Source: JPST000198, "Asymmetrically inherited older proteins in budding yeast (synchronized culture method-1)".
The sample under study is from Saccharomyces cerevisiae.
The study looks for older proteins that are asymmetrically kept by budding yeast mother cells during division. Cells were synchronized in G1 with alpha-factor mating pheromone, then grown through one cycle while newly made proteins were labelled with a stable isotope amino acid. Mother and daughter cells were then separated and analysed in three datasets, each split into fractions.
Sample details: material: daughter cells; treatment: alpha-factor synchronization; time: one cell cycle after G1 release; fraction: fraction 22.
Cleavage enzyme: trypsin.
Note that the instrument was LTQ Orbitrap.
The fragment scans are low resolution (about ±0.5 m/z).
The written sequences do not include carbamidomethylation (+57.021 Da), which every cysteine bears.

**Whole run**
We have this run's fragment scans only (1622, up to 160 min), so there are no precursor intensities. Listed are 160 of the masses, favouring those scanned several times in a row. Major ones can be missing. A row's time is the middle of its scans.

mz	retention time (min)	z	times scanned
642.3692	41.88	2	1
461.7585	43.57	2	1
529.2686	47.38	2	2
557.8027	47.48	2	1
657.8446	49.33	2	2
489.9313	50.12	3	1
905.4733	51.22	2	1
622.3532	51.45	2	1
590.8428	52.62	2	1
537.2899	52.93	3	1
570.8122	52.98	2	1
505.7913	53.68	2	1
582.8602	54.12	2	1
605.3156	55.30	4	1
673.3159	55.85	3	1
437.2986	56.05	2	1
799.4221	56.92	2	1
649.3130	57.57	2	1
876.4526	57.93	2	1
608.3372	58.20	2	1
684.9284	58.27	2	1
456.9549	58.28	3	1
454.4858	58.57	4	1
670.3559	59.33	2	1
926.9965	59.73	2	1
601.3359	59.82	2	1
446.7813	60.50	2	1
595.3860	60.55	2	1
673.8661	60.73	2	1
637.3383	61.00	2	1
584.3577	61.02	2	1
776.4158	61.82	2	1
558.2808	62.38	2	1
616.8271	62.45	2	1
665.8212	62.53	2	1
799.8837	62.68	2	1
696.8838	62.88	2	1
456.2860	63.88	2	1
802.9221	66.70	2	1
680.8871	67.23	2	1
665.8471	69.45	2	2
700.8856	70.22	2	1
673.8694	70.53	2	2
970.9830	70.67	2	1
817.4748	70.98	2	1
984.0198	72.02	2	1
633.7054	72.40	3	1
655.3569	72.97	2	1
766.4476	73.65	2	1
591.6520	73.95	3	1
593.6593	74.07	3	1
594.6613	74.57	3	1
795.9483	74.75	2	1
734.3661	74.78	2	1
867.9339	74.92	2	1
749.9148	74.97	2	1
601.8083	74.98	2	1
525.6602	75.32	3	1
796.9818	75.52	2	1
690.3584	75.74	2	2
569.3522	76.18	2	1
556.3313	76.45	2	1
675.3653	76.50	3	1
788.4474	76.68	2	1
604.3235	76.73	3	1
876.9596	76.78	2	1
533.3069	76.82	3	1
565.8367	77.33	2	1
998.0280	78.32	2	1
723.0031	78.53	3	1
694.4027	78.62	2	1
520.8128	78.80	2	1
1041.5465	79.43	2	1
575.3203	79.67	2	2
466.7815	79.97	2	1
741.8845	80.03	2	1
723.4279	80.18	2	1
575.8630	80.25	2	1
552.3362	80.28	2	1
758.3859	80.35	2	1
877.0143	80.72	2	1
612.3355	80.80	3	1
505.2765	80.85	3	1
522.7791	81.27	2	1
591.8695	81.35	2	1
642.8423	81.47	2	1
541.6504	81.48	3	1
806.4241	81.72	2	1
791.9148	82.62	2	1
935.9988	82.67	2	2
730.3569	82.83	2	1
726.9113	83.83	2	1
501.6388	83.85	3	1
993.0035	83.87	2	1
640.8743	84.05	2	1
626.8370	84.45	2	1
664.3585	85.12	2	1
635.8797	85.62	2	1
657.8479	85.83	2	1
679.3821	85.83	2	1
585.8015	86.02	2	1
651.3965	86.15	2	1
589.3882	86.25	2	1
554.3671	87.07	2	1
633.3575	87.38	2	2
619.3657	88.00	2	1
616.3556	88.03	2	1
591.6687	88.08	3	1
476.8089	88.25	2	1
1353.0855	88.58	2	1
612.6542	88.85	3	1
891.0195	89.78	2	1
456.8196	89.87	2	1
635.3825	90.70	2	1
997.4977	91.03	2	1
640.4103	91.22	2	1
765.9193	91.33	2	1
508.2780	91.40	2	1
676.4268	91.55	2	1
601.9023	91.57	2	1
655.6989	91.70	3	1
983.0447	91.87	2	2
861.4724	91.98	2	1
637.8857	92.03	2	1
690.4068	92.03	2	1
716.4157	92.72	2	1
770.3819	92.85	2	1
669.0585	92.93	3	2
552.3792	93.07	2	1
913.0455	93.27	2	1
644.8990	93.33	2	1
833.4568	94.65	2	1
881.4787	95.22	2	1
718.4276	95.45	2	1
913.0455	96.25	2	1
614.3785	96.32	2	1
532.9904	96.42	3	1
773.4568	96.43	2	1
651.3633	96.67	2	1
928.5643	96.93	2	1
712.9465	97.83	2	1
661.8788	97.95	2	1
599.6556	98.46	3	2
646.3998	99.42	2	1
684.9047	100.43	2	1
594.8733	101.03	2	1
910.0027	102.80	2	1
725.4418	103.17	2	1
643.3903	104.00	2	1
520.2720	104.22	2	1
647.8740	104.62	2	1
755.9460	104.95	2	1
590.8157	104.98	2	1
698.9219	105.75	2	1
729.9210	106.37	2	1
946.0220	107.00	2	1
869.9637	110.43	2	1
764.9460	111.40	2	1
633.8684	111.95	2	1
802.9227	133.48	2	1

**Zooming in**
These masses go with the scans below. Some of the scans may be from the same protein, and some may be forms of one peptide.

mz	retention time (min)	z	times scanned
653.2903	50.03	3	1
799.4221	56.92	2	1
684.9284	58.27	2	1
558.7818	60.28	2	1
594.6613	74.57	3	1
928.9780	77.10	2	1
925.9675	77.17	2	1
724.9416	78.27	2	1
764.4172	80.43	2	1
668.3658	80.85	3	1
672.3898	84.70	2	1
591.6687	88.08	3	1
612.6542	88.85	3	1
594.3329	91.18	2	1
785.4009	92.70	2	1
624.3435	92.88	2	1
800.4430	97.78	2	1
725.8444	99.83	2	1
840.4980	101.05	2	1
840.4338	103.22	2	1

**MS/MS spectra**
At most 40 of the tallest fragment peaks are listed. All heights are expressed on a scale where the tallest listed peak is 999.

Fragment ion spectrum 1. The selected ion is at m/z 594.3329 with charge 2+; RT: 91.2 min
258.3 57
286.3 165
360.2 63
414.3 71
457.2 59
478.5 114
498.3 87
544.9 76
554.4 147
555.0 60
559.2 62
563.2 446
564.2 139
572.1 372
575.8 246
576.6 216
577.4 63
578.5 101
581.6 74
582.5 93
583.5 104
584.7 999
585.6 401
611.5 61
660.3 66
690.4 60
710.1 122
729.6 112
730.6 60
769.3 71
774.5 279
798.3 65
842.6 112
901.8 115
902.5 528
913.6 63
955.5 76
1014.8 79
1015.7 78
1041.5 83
Peptide: VWQYITLMK(+6) (confidence 99%)
Annotated peaks: 498.3 = y4; 611.5 = y5; 774.5 = y6; 902.5 = y7; 544.9 = y8++; 286.3 = b2; 414.3 = b3; 690.4 = b5; 559.2 = b4-H2O; 258.3 = a2

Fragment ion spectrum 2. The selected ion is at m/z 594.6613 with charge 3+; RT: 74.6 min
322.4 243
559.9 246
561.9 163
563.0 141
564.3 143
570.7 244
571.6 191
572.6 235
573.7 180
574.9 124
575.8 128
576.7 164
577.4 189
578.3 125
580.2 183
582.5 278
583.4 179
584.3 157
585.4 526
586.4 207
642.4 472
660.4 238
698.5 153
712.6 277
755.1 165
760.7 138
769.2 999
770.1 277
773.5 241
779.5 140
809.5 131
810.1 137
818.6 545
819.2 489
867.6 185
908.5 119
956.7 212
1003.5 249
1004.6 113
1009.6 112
Peptide: RPTYAALTEHPWLVK (confidence 99%)
Annotated peaks: 642.4 = y5; 779.5 = y6; 908.5 = y7; 1009.6 = y8; 660.4 = b6; 773.5 = b7; 1003.5 = b9; 570.7 = b10++; 712.6 = b12++; 769.2 = b13++; 818.6 = b14++; 809.5 = b14-H2O++; 561.9 = y9++ or b10-H2O++; 1004.6 = b9 13C

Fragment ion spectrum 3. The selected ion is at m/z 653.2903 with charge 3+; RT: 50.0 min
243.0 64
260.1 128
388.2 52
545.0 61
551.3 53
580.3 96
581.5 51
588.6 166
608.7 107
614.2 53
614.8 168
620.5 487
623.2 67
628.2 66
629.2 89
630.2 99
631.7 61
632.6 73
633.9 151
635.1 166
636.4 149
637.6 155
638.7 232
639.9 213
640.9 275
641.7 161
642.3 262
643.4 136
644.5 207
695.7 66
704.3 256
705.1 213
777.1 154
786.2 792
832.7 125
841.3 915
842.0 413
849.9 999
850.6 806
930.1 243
Peptide: VCQYTMSGHTNSVSCVK (confidence 99%)
Annotated peaks: 545.0 = y10++; 588.6 = y11++; 704.3 = y13++; 786.2 = y14++; 849.9 = y15++; 930.1 = y16++; 620.5 = y16+++; 260.1 = b2; 551.3 = b4; 777.1 = b14++ or y14-H2O++

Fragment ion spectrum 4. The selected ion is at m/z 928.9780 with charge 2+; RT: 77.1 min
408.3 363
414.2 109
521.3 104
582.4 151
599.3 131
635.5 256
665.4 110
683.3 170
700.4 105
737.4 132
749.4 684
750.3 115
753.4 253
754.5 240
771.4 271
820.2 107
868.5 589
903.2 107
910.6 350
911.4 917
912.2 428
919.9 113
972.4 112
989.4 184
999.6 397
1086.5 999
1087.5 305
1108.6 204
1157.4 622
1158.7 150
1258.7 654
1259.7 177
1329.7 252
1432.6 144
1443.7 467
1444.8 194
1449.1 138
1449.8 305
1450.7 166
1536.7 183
Peptide: VTNVNATASMLNNISSSK(+6) (confidence 90%)
Annotated peaks: 868.5 = y8; 999.6 = y9; 1086.5 = y10; 1157.4 = y11; 1258.7 = y12; 1329.7 = y13; 665.4 = y13++; 1443.7 = y14; 599.3 = b6; 700.4 = b7; 771.4 = b8; 989.4 = b10; 737.4 = y7-H2O; 582.4 = b6-NH3; 683.3 = b7-NH3; 753.4 = b8-H2O; 972.4 = b10-NH3; 414.2 = y4 or b4; 919.9 = p-H2O++; 1087.5 = y10 13C; 1259.7 = y12 13C; 1444.8 = y14 13C

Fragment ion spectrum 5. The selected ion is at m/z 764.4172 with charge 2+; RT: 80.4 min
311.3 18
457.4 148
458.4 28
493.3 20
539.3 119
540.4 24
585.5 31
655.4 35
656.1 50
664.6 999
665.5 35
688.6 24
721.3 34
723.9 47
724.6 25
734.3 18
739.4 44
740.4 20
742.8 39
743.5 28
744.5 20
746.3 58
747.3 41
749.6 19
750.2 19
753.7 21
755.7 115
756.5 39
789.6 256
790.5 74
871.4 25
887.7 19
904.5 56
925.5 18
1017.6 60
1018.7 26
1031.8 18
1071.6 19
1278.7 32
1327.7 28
Peptide: SIPNVLDGFKPGQR (confidence 99%)
Annotated peaks: 457.4 = y4; 585.5 = y5; 789.6 = y7; 904.5 = y8; 1017.6 = y9; 1327.7 = y12; 664.6 = y12++; 739.4 = b7; 1071.6 = b10; 655.4 = y12-H2O++; 493.3 = b5-H2O; 925.5 = b9-H2O; 755.7 = p-H2O++; 458.4 = y4 13C; 740.4 = b7 13C; 790.5 = y7 13C; 1018.7 = y9 13C

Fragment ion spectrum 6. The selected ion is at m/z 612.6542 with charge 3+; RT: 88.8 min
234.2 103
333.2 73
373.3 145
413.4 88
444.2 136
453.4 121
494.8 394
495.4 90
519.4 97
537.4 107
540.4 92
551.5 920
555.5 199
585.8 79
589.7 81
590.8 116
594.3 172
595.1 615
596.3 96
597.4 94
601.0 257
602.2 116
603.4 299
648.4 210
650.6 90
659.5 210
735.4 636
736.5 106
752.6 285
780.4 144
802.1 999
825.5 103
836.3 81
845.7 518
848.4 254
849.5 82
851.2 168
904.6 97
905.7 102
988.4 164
Peptide: RPVAICAGYLSEWVSK (confidence 99%)
Annotated peaks: 234.2 = y2; 333.2 = y3; 519.4 = y4; 648.4 = y5; 735.4 = y6; 848.4 = y7; 537.4 = b5; 825.5 = b8; 413.4 = b8++; 988.4 = b9; 494.8 = b9++; 551.5 = b10++; 595.1 = b11++; 659.5 = b12++; 752.6 = b13++; 802.1 = b14++; 845.7 = b15++; 585.8 = b11-H2O++; 650.6 = y11++ or b12-H2O++; 736.5 = y6 13C; 849.5 = y7 13C

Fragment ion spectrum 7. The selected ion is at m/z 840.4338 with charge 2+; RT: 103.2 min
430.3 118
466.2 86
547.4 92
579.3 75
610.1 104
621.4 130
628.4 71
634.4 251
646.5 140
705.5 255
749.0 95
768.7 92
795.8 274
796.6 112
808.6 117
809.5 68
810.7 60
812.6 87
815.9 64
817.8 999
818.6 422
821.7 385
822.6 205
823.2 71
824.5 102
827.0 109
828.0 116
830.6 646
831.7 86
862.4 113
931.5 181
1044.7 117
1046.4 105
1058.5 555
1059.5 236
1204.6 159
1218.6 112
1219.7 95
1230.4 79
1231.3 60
Peptide: SPYQCIILASAGLMR (confidence 99%)
Annotated peaks: 547.4 = y5; 634.4 = y6; 705.5 = y7; 931.5 = y9; 466.2 = y9++; 1044.7 = y10; 862.4 = b7; 1046.4 = b9; 1204.6 = b11 or y11

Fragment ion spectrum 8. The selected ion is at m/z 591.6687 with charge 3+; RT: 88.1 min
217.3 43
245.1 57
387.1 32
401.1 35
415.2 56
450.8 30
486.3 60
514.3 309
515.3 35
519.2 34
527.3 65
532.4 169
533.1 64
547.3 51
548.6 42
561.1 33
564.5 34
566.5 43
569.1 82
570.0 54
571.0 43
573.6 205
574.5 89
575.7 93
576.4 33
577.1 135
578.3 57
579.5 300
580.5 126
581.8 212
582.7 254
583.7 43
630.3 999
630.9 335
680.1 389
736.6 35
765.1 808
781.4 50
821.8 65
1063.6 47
Peptide: MIGLVPVPGQPGLMHVK (confidence 99%)
Annotated peaks: 781.4 = y7; 1063.6 = y10; 532.4 = y10++; 581.8 = y11++; 680.1 = y13++; 736.6 = y14++; 765.1 = y15++; 821.8 = y16++; 245.1 = b2; 415.2 = b4; 486.3 = a5; 514.3 = y4 or b5; 573.6 = b12++ or y11-NH3++; 630.3 = y12++ or b13++

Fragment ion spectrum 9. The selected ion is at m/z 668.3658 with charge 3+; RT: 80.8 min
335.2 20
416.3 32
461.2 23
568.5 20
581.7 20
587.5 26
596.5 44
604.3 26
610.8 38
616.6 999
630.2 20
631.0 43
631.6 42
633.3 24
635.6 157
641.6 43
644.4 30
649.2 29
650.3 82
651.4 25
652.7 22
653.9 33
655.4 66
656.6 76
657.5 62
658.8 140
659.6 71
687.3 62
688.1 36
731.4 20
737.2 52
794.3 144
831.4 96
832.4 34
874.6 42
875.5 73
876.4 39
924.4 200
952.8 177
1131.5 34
Peptide: VGPYNVLSTIKPVASSENK (confidence 99%)
Annotated peaks: 831.4 = y8; 631.0 = y12++; 687.3 = y13++; 794.3 = y15++; 875.5 = y16++; 924.4 = y17++; 616.6 = y17+++; 952.8 = y18++; 630.2 = b6; 635.6 = b12++ or y18+++; 832.4 = y8 13C

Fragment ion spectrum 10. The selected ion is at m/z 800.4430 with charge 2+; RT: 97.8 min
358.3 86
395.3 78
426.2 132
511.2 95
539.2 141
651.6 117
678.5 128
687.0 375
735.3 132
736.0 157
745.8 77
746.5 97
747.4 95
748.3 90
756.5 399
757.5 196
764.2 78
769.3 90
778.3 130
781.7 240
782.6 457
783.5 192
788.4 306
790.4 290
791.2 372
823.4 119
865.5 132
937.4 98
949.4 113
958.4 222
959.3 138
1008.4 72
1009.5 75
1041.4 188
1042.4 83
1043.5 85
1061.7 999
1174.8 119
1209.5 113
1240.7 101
Peptide: VYYLPVTLTQFQK (confidence 90%)
Annotated peaks: 651.6 = y5; 865.5 = y7; 1061.7 = y9; 1174.8 = y10; 426.2 = b3; 539.2 = b4; 735.3 = b6; 949.4 = b8; 746.5 = y6-H2O; 511.2 = a4; 791.2 = p-H2O++

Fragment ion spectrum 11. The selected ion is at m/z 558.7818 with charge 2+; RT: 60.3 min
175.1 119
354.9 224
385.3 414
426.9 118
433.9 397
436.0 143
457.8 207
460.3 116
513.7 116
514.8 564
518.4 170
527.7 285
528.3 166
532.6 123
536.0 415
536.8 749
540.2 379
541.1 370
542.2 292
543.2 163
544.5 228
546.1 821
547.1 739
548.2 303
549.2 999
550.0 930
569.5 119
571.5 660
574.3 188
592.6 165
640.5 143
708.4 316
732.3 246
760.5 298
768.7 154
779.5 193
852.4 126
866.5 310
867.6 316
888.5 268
Peptide: SYSAHWPLR (confidence 99%)
Annotated peaks: 175.1 = y1; 385.3 = y3; 571.5 = y4; 708.4 = y5; 354.9 = y5++; 779.5 = y6; 866.5 = y7; 433.9 = y7++; 546.1 = b5; 732.3 = b6; 528.3 = b5-H2O

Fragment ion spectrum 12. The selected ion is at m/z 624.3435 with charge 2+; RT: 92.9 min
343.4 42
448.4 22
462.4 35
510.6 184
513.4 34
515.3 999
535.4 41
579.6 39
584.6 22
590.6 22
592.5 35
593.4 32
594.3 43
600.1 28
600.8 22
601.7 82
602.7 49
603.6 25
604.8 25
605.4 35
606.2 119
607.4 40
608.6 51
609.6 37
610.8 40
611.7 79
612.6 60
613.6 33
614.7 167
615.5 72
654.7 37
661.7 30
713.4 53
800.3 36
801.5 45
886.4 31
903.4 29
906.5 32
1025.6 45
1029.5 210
Peptide: none found

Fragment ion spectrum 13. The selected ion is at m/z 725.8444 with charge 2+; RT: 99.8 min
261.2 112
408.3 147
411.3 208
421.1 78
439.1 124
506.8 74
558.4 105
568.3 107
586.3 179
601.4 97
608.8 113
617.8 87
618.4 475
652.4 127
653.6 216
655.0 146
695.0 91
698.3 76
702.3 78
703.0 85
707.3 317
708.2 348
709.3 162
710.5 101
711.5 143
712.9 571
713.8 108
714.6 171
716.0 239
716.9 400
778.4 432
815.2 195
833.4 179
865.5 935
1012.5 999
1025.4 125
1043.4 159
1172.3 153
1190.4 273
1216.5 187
Peptide: FSGFFSCPLFNK (confidence 99%)
Annotated peaks: 261.2 = y2; 408.3 = y3; 618.4 = y5; 778.4 = y6; 865.5 = y7; 1012.5 = y8; 506.8 = y8++; 1216.5 = y10; 608.8 = y10++; 652.4 = y11++; 439.1 = b4; 586.3 = b5; 833.4 = b7; 1043.4 = b9; 1190.4 = b10; 601.4 = y5-NH3; 421.1 = b4-H2O; 568.3 = b5-H2O; 815.2 = b7-H2O; 1025.4 = b9-H2O; 411.3 = a4; 558.4 = a5; 716.9 = p-H2O++

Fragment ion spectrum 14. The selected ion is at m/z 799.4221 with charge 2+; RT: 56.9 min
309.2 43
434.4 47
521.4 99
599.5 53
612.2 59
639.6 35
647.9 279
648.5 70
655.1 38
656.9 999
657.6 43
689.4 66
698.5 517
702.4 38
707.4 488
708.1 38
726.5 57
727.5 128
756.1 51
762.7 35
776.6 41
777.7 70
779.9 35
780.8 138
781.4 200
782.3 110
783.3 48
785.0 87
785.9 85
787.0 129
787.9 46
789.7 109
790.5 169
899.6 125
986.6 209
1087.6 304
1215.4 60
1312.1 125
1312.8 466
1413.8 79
Peptide: SPTPQTSTASLSSVTK(+6) (confidence 99%)
Annotated peaks: 727.5 = y7; 899.6 = y9; 986.6 = y10; 1087.6 = y11; 1312.8 = y13; 656.9 = y13++; 1413.8 = y14; 707.4 = y14++; 756.1 = y15++; 612.2 = b6; 781.4 = y8-NH3; 599.5 = y12-H2O++; 647.9 = y13-H2O++; 698.5 = y14-H2O++; 790.5 = p-H2O++; 782.3 = y8-NH3 13C

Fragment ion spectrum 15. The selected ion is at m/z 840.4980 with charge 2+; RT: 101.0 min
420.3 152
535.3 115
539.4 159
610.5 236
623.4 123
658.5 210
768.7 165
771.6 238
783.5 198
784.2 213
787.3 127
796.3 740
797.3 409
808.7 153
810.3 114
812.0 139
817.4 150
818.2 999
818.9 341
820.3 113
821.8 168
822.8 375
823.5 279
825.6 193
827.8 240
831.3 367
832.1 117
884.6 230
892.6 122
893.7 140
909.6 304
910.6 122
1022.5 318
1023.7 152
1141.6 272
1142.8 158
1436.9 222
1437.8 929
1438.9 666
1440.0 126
Peptide: GGK(+6)PAQLIIWALSEGK(+6) (confidence 90%)
Annotated peaks: 539.4 = y5; 610.5 = y6; 796.3 = y7; 909.6 = y8; 1022.5 = y9; 783.5 = y14++; 812.0 = y15++; 658.5 = b7; 771.6 = b8; 884.6 = b9; 1141.6 = b11; 892.6 = y8-NH3; 831.3 = p-H2O++; 797.3 = y7 13C; 910.6 = y8 13C; 1023.7 = y9 13C; 1142.8 = b11 13C

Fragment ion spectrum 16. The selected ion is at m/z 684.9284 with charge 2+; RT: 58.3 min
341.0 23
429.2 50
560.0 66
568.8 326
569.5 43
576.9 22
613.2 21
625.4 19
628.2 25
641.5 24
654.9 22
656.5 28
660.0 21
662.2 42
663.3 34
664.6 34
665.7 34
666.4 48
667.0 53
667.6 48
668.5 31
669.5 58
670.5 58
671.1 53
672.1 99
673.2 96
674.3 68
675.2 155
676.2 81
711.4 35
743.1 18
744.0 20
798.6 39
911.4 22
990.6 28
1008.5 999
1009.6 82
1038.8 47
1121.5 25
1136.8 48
Peptide: ILK(+6)PISTENLTK(+6) (confidence 75%); alternatively anything else (confidence 25%)
Annotated peaks: 711.4 = y6; 798.6 = y7; 911.4 = y8; 1008.5 = y9; 990.6 = y9-H2O; 641.5 = b6-NH3; 1009.6 = y9 13C

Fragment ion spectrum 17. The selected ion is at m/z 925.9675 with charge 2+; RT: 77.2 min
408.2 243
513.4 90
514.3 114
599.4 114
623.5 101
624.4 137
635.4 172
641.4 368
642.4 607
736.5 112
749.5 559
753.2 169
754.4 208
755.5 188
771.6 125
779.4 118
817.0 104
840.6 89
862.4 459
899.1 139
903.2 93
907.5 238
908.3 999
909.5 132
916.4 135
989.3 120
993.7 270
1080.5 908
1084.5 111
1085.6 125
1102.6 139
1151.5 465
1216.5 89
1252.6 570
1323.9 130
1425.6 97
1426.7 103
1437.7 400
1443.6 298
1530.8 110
Relative to scan 4, this peptide measures about 6.02 Da lighter. Recurring here: that scan's b6, b8 and b10. Moved by the same mass: that scan's y8 to 862.4, y9 to 993.7, y10 to 1080.5, y11 to 1151.5, y12 to 1252.6.
Peptide: VTNVNATASMLNNISSSK (confidence 99%)
Annotated peaks: 408.2 = y4; 635.4 = y6; 749.5 = y7; 862.4 = y8; 993.7 = y9; 1080.5 = y10; 1151.5 = y11; 1252.6 = y12; 1323.9 = y13; 1437.7 = y14; 599.4 = b6; 771.6 = b8; 989.3 = b10; 1102.6 = b11; 1216.5 = b12; 1443.6 = b14; 1530.8 = b15; 817.0 = y16-H2O++; 754.4 = b8-NH3; 840.6 = b9-H2O; 1084.5 = b11-H2O; 1085.6 = b11-NH3; 1426.7 = b14-NH3

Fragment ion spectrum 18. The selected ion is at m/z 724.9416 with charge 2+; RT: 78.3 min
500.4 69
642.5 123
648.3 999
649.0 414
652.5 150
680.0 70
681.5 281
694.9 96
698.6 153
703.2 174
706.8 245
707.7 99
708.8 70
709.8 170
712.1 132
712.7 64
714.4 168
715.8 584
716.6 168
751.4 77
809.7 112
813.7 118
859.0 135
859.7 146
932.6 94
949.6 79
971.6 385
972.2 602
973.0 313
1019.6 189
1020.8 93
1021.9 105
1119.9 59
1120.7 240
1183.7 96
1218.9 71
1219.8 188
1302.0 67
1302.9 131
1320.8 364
Peptide: K(+6)TVTSLDVVYALK(+6) (confidence 45%); alternatively anything else (confidence 55%)
Annotated peaks: 500.4 = y4; 698.6 = y6; 813.7 = y7; 751.4 = b7; 949.6 = b9; 1183.7 = b11; 681.5 = y6-NH3; 932.6 = b9-NH3; 649.0 = b12++ or y12-H2O++; 715.8 = p-H2O++

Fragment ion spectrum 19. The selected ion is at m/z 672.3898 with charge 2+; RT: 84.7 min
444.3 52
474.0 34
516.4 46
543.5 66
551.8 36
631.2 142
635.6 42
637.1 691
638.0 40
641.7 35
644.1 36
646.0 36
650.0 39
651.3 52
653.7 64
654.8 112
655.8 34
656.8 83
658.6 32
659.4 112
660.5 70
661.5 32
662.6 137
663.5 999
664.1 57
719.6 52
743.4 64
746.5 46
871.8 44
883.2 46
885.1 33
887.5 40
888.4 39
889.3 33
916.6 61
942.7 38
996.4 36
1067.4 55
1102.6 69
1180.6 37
Peptide: QLACQSIVLALK (confidence 99%)
Annotated peaks: 444.3 = y4; 543.5 = y5; 656.8 = y6; 743.4 = y7; 516.4 = y9++; 1102.6 = y10; 551.8 = y10++; 996.4 = b9-NH3; 1180.6 = b11-NH3; 663.5 = p-H2O++

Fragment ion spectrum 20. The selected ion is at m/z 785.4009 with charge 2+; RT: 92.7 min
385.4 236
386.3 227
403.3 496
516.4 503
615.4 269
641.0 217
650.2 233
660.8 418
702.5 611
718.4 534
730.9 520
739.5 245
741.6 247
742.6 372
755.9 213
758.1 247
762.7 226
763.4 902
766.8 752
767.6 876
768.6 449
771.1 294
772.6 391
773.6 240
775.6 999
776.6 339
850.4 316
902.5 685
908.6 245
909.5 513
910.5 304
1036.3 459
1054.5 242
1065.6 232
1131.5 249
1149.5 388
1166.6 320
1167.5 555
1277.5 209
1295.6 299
Peptide: GSVCTYLSSVLQQK (confidence 99%)
Annotated peaks: 403.3 = y3; 516.4 = y4; 615.4 = y5; 702.5 = y6; 902.5 = y8; 1065.6 = y9; 1166.6 = y10; 1054.5 = b10; 1167.5 = b11; 1295.6 = b12; 650.2 = b6-H2O; 763.4 = b7-H2O; 850.4 = b8-H2O; 1277.5 = b12-H2O

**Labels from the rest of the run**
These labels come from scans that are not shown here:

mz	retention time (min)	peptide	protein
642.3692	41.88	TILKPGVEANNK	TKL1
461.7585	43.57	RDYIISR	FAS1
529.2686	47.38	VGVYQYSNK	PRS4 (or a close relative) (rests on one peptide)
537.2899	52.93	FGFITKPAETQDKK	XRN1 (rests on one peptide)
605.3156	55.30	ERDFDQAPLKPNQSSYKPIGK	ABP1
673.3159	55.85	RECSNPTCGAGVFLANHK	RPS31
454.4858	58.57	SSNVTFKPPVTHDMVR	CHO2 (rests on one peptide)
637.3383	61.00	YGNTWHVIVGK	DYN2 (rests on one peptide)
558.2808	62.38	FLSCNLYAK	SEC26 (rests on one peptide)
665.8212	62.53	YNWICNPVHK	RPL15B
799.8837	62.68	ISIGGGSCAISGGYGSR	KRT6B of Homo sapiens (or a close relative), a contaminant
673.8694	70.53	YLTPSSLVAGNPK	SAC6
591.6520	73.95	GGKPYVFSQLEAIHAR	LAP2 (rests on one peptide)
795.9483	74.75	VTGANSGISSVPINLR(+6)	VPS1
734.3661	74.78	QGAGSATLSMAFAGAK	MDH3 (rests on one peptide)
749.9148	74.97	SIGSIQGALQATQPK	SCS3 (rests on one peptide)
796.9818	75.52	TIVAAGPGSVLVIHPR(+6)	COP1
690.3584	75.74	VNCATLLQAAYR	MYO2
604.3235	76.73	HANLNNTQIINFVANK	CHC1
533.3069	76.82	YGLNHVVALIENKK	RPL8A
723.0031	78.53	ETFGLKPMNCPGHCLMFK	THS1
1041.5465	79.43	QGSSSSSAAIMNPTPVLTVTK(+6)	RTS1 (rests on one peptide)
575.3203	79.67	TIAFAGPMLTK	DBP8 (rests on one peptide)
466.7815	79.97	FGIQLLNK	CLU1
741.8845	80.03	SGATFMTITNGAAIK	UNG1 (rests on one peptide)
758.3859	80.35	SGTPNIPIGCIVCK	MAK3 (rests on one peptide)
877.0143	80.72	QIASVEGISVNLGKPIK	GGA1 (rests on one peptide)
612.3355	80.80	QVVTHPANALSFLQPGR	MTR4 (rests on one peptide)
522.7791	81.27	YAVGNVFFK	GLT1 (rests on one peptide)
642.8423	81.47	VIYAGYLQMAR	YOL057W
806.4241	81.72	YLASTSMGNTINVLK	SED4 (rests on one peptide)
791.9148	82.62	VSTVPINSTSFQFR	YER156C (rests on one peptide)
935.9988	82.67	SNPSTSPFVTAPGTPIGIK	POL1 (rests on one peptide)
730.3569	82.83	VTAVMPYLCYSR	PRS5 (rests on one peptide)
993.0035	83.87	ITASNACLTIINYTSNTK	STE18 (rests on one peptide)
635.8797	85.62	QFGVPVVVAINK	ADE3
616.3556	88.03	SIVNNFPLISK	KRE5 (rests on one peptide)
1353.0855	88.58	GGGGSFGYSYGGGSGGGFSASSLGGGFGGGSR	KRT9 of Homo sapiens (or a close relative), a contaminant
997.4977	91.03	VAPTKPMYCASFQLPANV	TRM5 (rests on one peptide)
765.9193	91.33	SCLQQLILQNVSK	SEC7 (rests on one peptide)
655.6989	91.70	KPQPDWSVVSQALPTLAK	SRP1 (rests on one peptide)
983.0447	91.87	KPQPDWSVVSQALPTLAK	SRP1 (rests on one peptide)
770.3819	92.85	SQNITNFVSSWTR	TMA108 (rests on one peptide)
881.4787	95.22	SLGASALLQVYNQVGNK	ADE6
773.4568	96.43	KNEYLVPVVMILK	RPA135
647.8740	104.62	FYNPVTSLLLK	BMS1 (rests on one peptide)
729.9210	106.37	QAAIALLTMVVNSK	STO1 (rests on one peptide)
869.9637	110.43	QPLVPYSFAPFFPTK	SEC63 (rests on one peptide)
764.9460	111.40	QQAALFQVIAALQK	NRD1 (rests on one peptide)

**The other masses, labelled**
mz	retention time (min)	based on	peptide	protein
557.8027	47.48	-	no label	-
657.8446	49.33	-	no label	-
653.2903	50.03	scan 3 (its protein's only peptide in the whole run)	VCQYTMSGHTNSVSCVK	RSA4 (rests on one peptide)
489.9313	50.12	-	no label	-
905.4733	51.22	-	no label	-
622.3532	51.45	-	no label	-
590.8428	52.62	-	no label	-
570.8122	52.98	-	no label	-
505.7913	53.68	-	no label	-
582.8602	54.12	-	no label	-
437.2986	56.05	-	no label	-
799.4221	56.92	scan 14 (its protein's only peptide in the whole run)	SPTPQTSTASLSSVTK(+6)	INP53 (rests on one peptide)
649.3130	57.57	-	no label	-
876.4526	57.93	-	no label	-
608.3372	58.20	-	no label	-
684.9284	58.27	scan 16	ILK(+6)PISTENLTK(+6) (uncertain)	SLC1, if the peptide is right
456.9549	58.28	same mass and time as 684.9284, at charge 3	ILK(+6)PISTENLTK(+6) (uncertain)	SLC1, if the peptide is right
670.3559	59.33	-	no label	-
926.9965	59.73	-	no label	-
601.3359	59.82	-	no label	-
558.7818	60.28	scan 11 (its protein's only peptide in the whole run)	SYSAHWPLR	OLE1 (rests on one peptide)
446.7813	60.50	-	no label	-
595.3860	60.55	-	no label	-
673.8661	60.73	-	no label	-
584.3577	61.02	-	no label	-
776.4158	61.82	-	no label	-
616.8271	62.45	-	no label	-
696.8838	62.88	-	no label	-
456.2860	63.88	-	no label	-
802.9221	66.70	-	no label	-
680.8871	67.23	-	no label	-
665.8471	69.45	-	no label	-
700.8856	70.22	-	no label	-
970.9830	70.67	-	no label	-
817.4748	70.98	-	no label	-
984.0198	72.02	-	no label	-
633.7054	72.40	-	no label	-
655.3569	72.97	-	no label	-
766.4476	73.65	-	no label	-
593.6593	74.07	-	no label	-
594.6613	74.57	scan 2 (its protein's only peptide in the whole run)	RPTYAALTEHPWLVK	PBS2 (rests on one peptide)
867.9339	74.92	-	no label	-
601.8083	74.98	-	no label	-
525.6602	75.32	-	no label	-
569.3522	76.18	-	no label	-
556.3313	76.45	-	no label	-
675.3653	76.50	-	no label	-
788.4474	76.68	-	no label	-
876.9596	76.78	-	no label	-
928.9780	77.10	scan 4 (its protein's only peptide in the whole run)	VTNVNATASMLNNISSSK(+6)	TAF12 (rests on one peptide)
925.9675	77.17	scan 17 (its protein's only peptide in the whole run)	VTNVNATASMLNNISSSK	TAF12 (rests on one peptide)
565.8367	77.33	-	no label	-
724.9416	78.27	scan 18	K(+6)TVTSLDVVYALK(+6) (only a guess)	HHF1, if the peptide is right
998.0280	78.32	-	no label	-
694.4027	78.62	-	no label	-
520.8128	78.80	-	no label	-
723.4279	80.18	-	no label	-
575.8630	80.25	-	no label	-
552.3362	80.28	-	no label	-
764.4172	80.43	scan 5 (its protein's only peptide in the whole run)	SIPNVLDGFKPGQR	TOP2 (rests on one peptide)
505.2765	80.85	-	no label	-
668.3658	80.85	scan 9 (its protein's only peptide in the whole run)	VGPYNVLSTIKPVASSENK	TFB1 (rests on one peptide)
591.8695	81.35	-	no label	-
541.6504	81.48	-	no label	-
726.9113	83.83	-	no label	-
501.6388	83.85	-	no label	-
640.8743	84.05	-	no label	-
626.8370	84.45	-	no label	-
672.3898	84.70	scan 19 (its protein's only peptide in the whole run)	QLACQSIVLALK	URB1 (rests on one peptide)
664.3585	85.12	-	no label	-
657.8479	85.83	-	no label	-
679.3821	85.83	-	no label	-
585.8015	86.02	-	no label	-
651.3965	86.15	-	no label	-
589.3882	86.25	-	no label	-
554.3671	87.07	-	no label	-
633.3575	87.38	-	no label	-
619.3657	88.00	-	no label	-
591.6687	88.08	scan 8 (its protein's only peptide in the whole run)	MIGLVPVPGQPGLMHVK	GAL83 (rests on one peptide)
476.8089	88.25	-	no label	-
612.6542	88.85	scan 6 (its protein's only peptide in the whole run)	RPVAICAGYLSEWVSK	ERG26 (rests on one peptide)
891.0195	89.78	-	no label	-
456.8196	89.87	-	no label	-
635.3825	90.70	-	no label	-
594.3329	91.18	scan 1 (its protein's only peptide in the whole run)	VWQYITLMK(+6)	NOG2 (rests on one peptide)
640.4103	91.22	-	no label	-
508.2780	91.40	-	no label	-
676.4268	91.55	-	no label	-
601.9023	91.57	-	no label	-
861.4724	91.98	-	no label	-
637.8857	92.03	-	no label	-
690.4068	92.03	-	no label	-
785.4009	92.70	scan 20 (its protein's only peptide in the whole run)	GSVCTYLSSVLQQK	FOL3 (rests on one peptide)
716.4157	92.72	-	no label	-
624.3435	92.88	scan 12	no label	-
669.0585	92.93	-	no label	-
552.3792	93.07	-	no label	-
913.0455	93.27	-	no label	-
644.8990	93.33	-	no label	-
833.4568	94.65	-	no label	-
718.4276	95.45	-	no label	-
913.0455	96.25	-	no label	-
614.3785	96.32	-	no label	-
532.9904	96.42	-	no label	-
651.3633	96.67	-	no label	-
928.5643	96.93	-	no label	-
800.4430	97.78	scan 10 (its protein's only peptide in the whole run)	VYYLPVTLTQFQK	HDA2 (rests on one peptide)
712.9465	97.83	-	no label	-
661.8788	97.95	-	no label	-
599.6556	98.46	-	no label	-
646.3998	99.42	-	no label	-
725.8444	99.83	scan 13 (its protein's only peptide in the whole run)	FSGFFSCPLFNK	STE23 (rests on one peptide)
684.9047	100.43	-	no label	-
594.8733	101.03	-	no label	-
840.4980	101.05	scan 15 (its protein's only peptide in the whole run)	GGK(+6)PAQLIIWALSEGK(+6)	YGR054W (rests on one peptide)
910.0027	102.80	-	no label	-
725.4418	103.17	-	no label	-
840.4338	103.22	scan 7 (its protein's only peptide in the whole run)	SPYQCIILASAGLMR	HEM3 (rests on one peptide)
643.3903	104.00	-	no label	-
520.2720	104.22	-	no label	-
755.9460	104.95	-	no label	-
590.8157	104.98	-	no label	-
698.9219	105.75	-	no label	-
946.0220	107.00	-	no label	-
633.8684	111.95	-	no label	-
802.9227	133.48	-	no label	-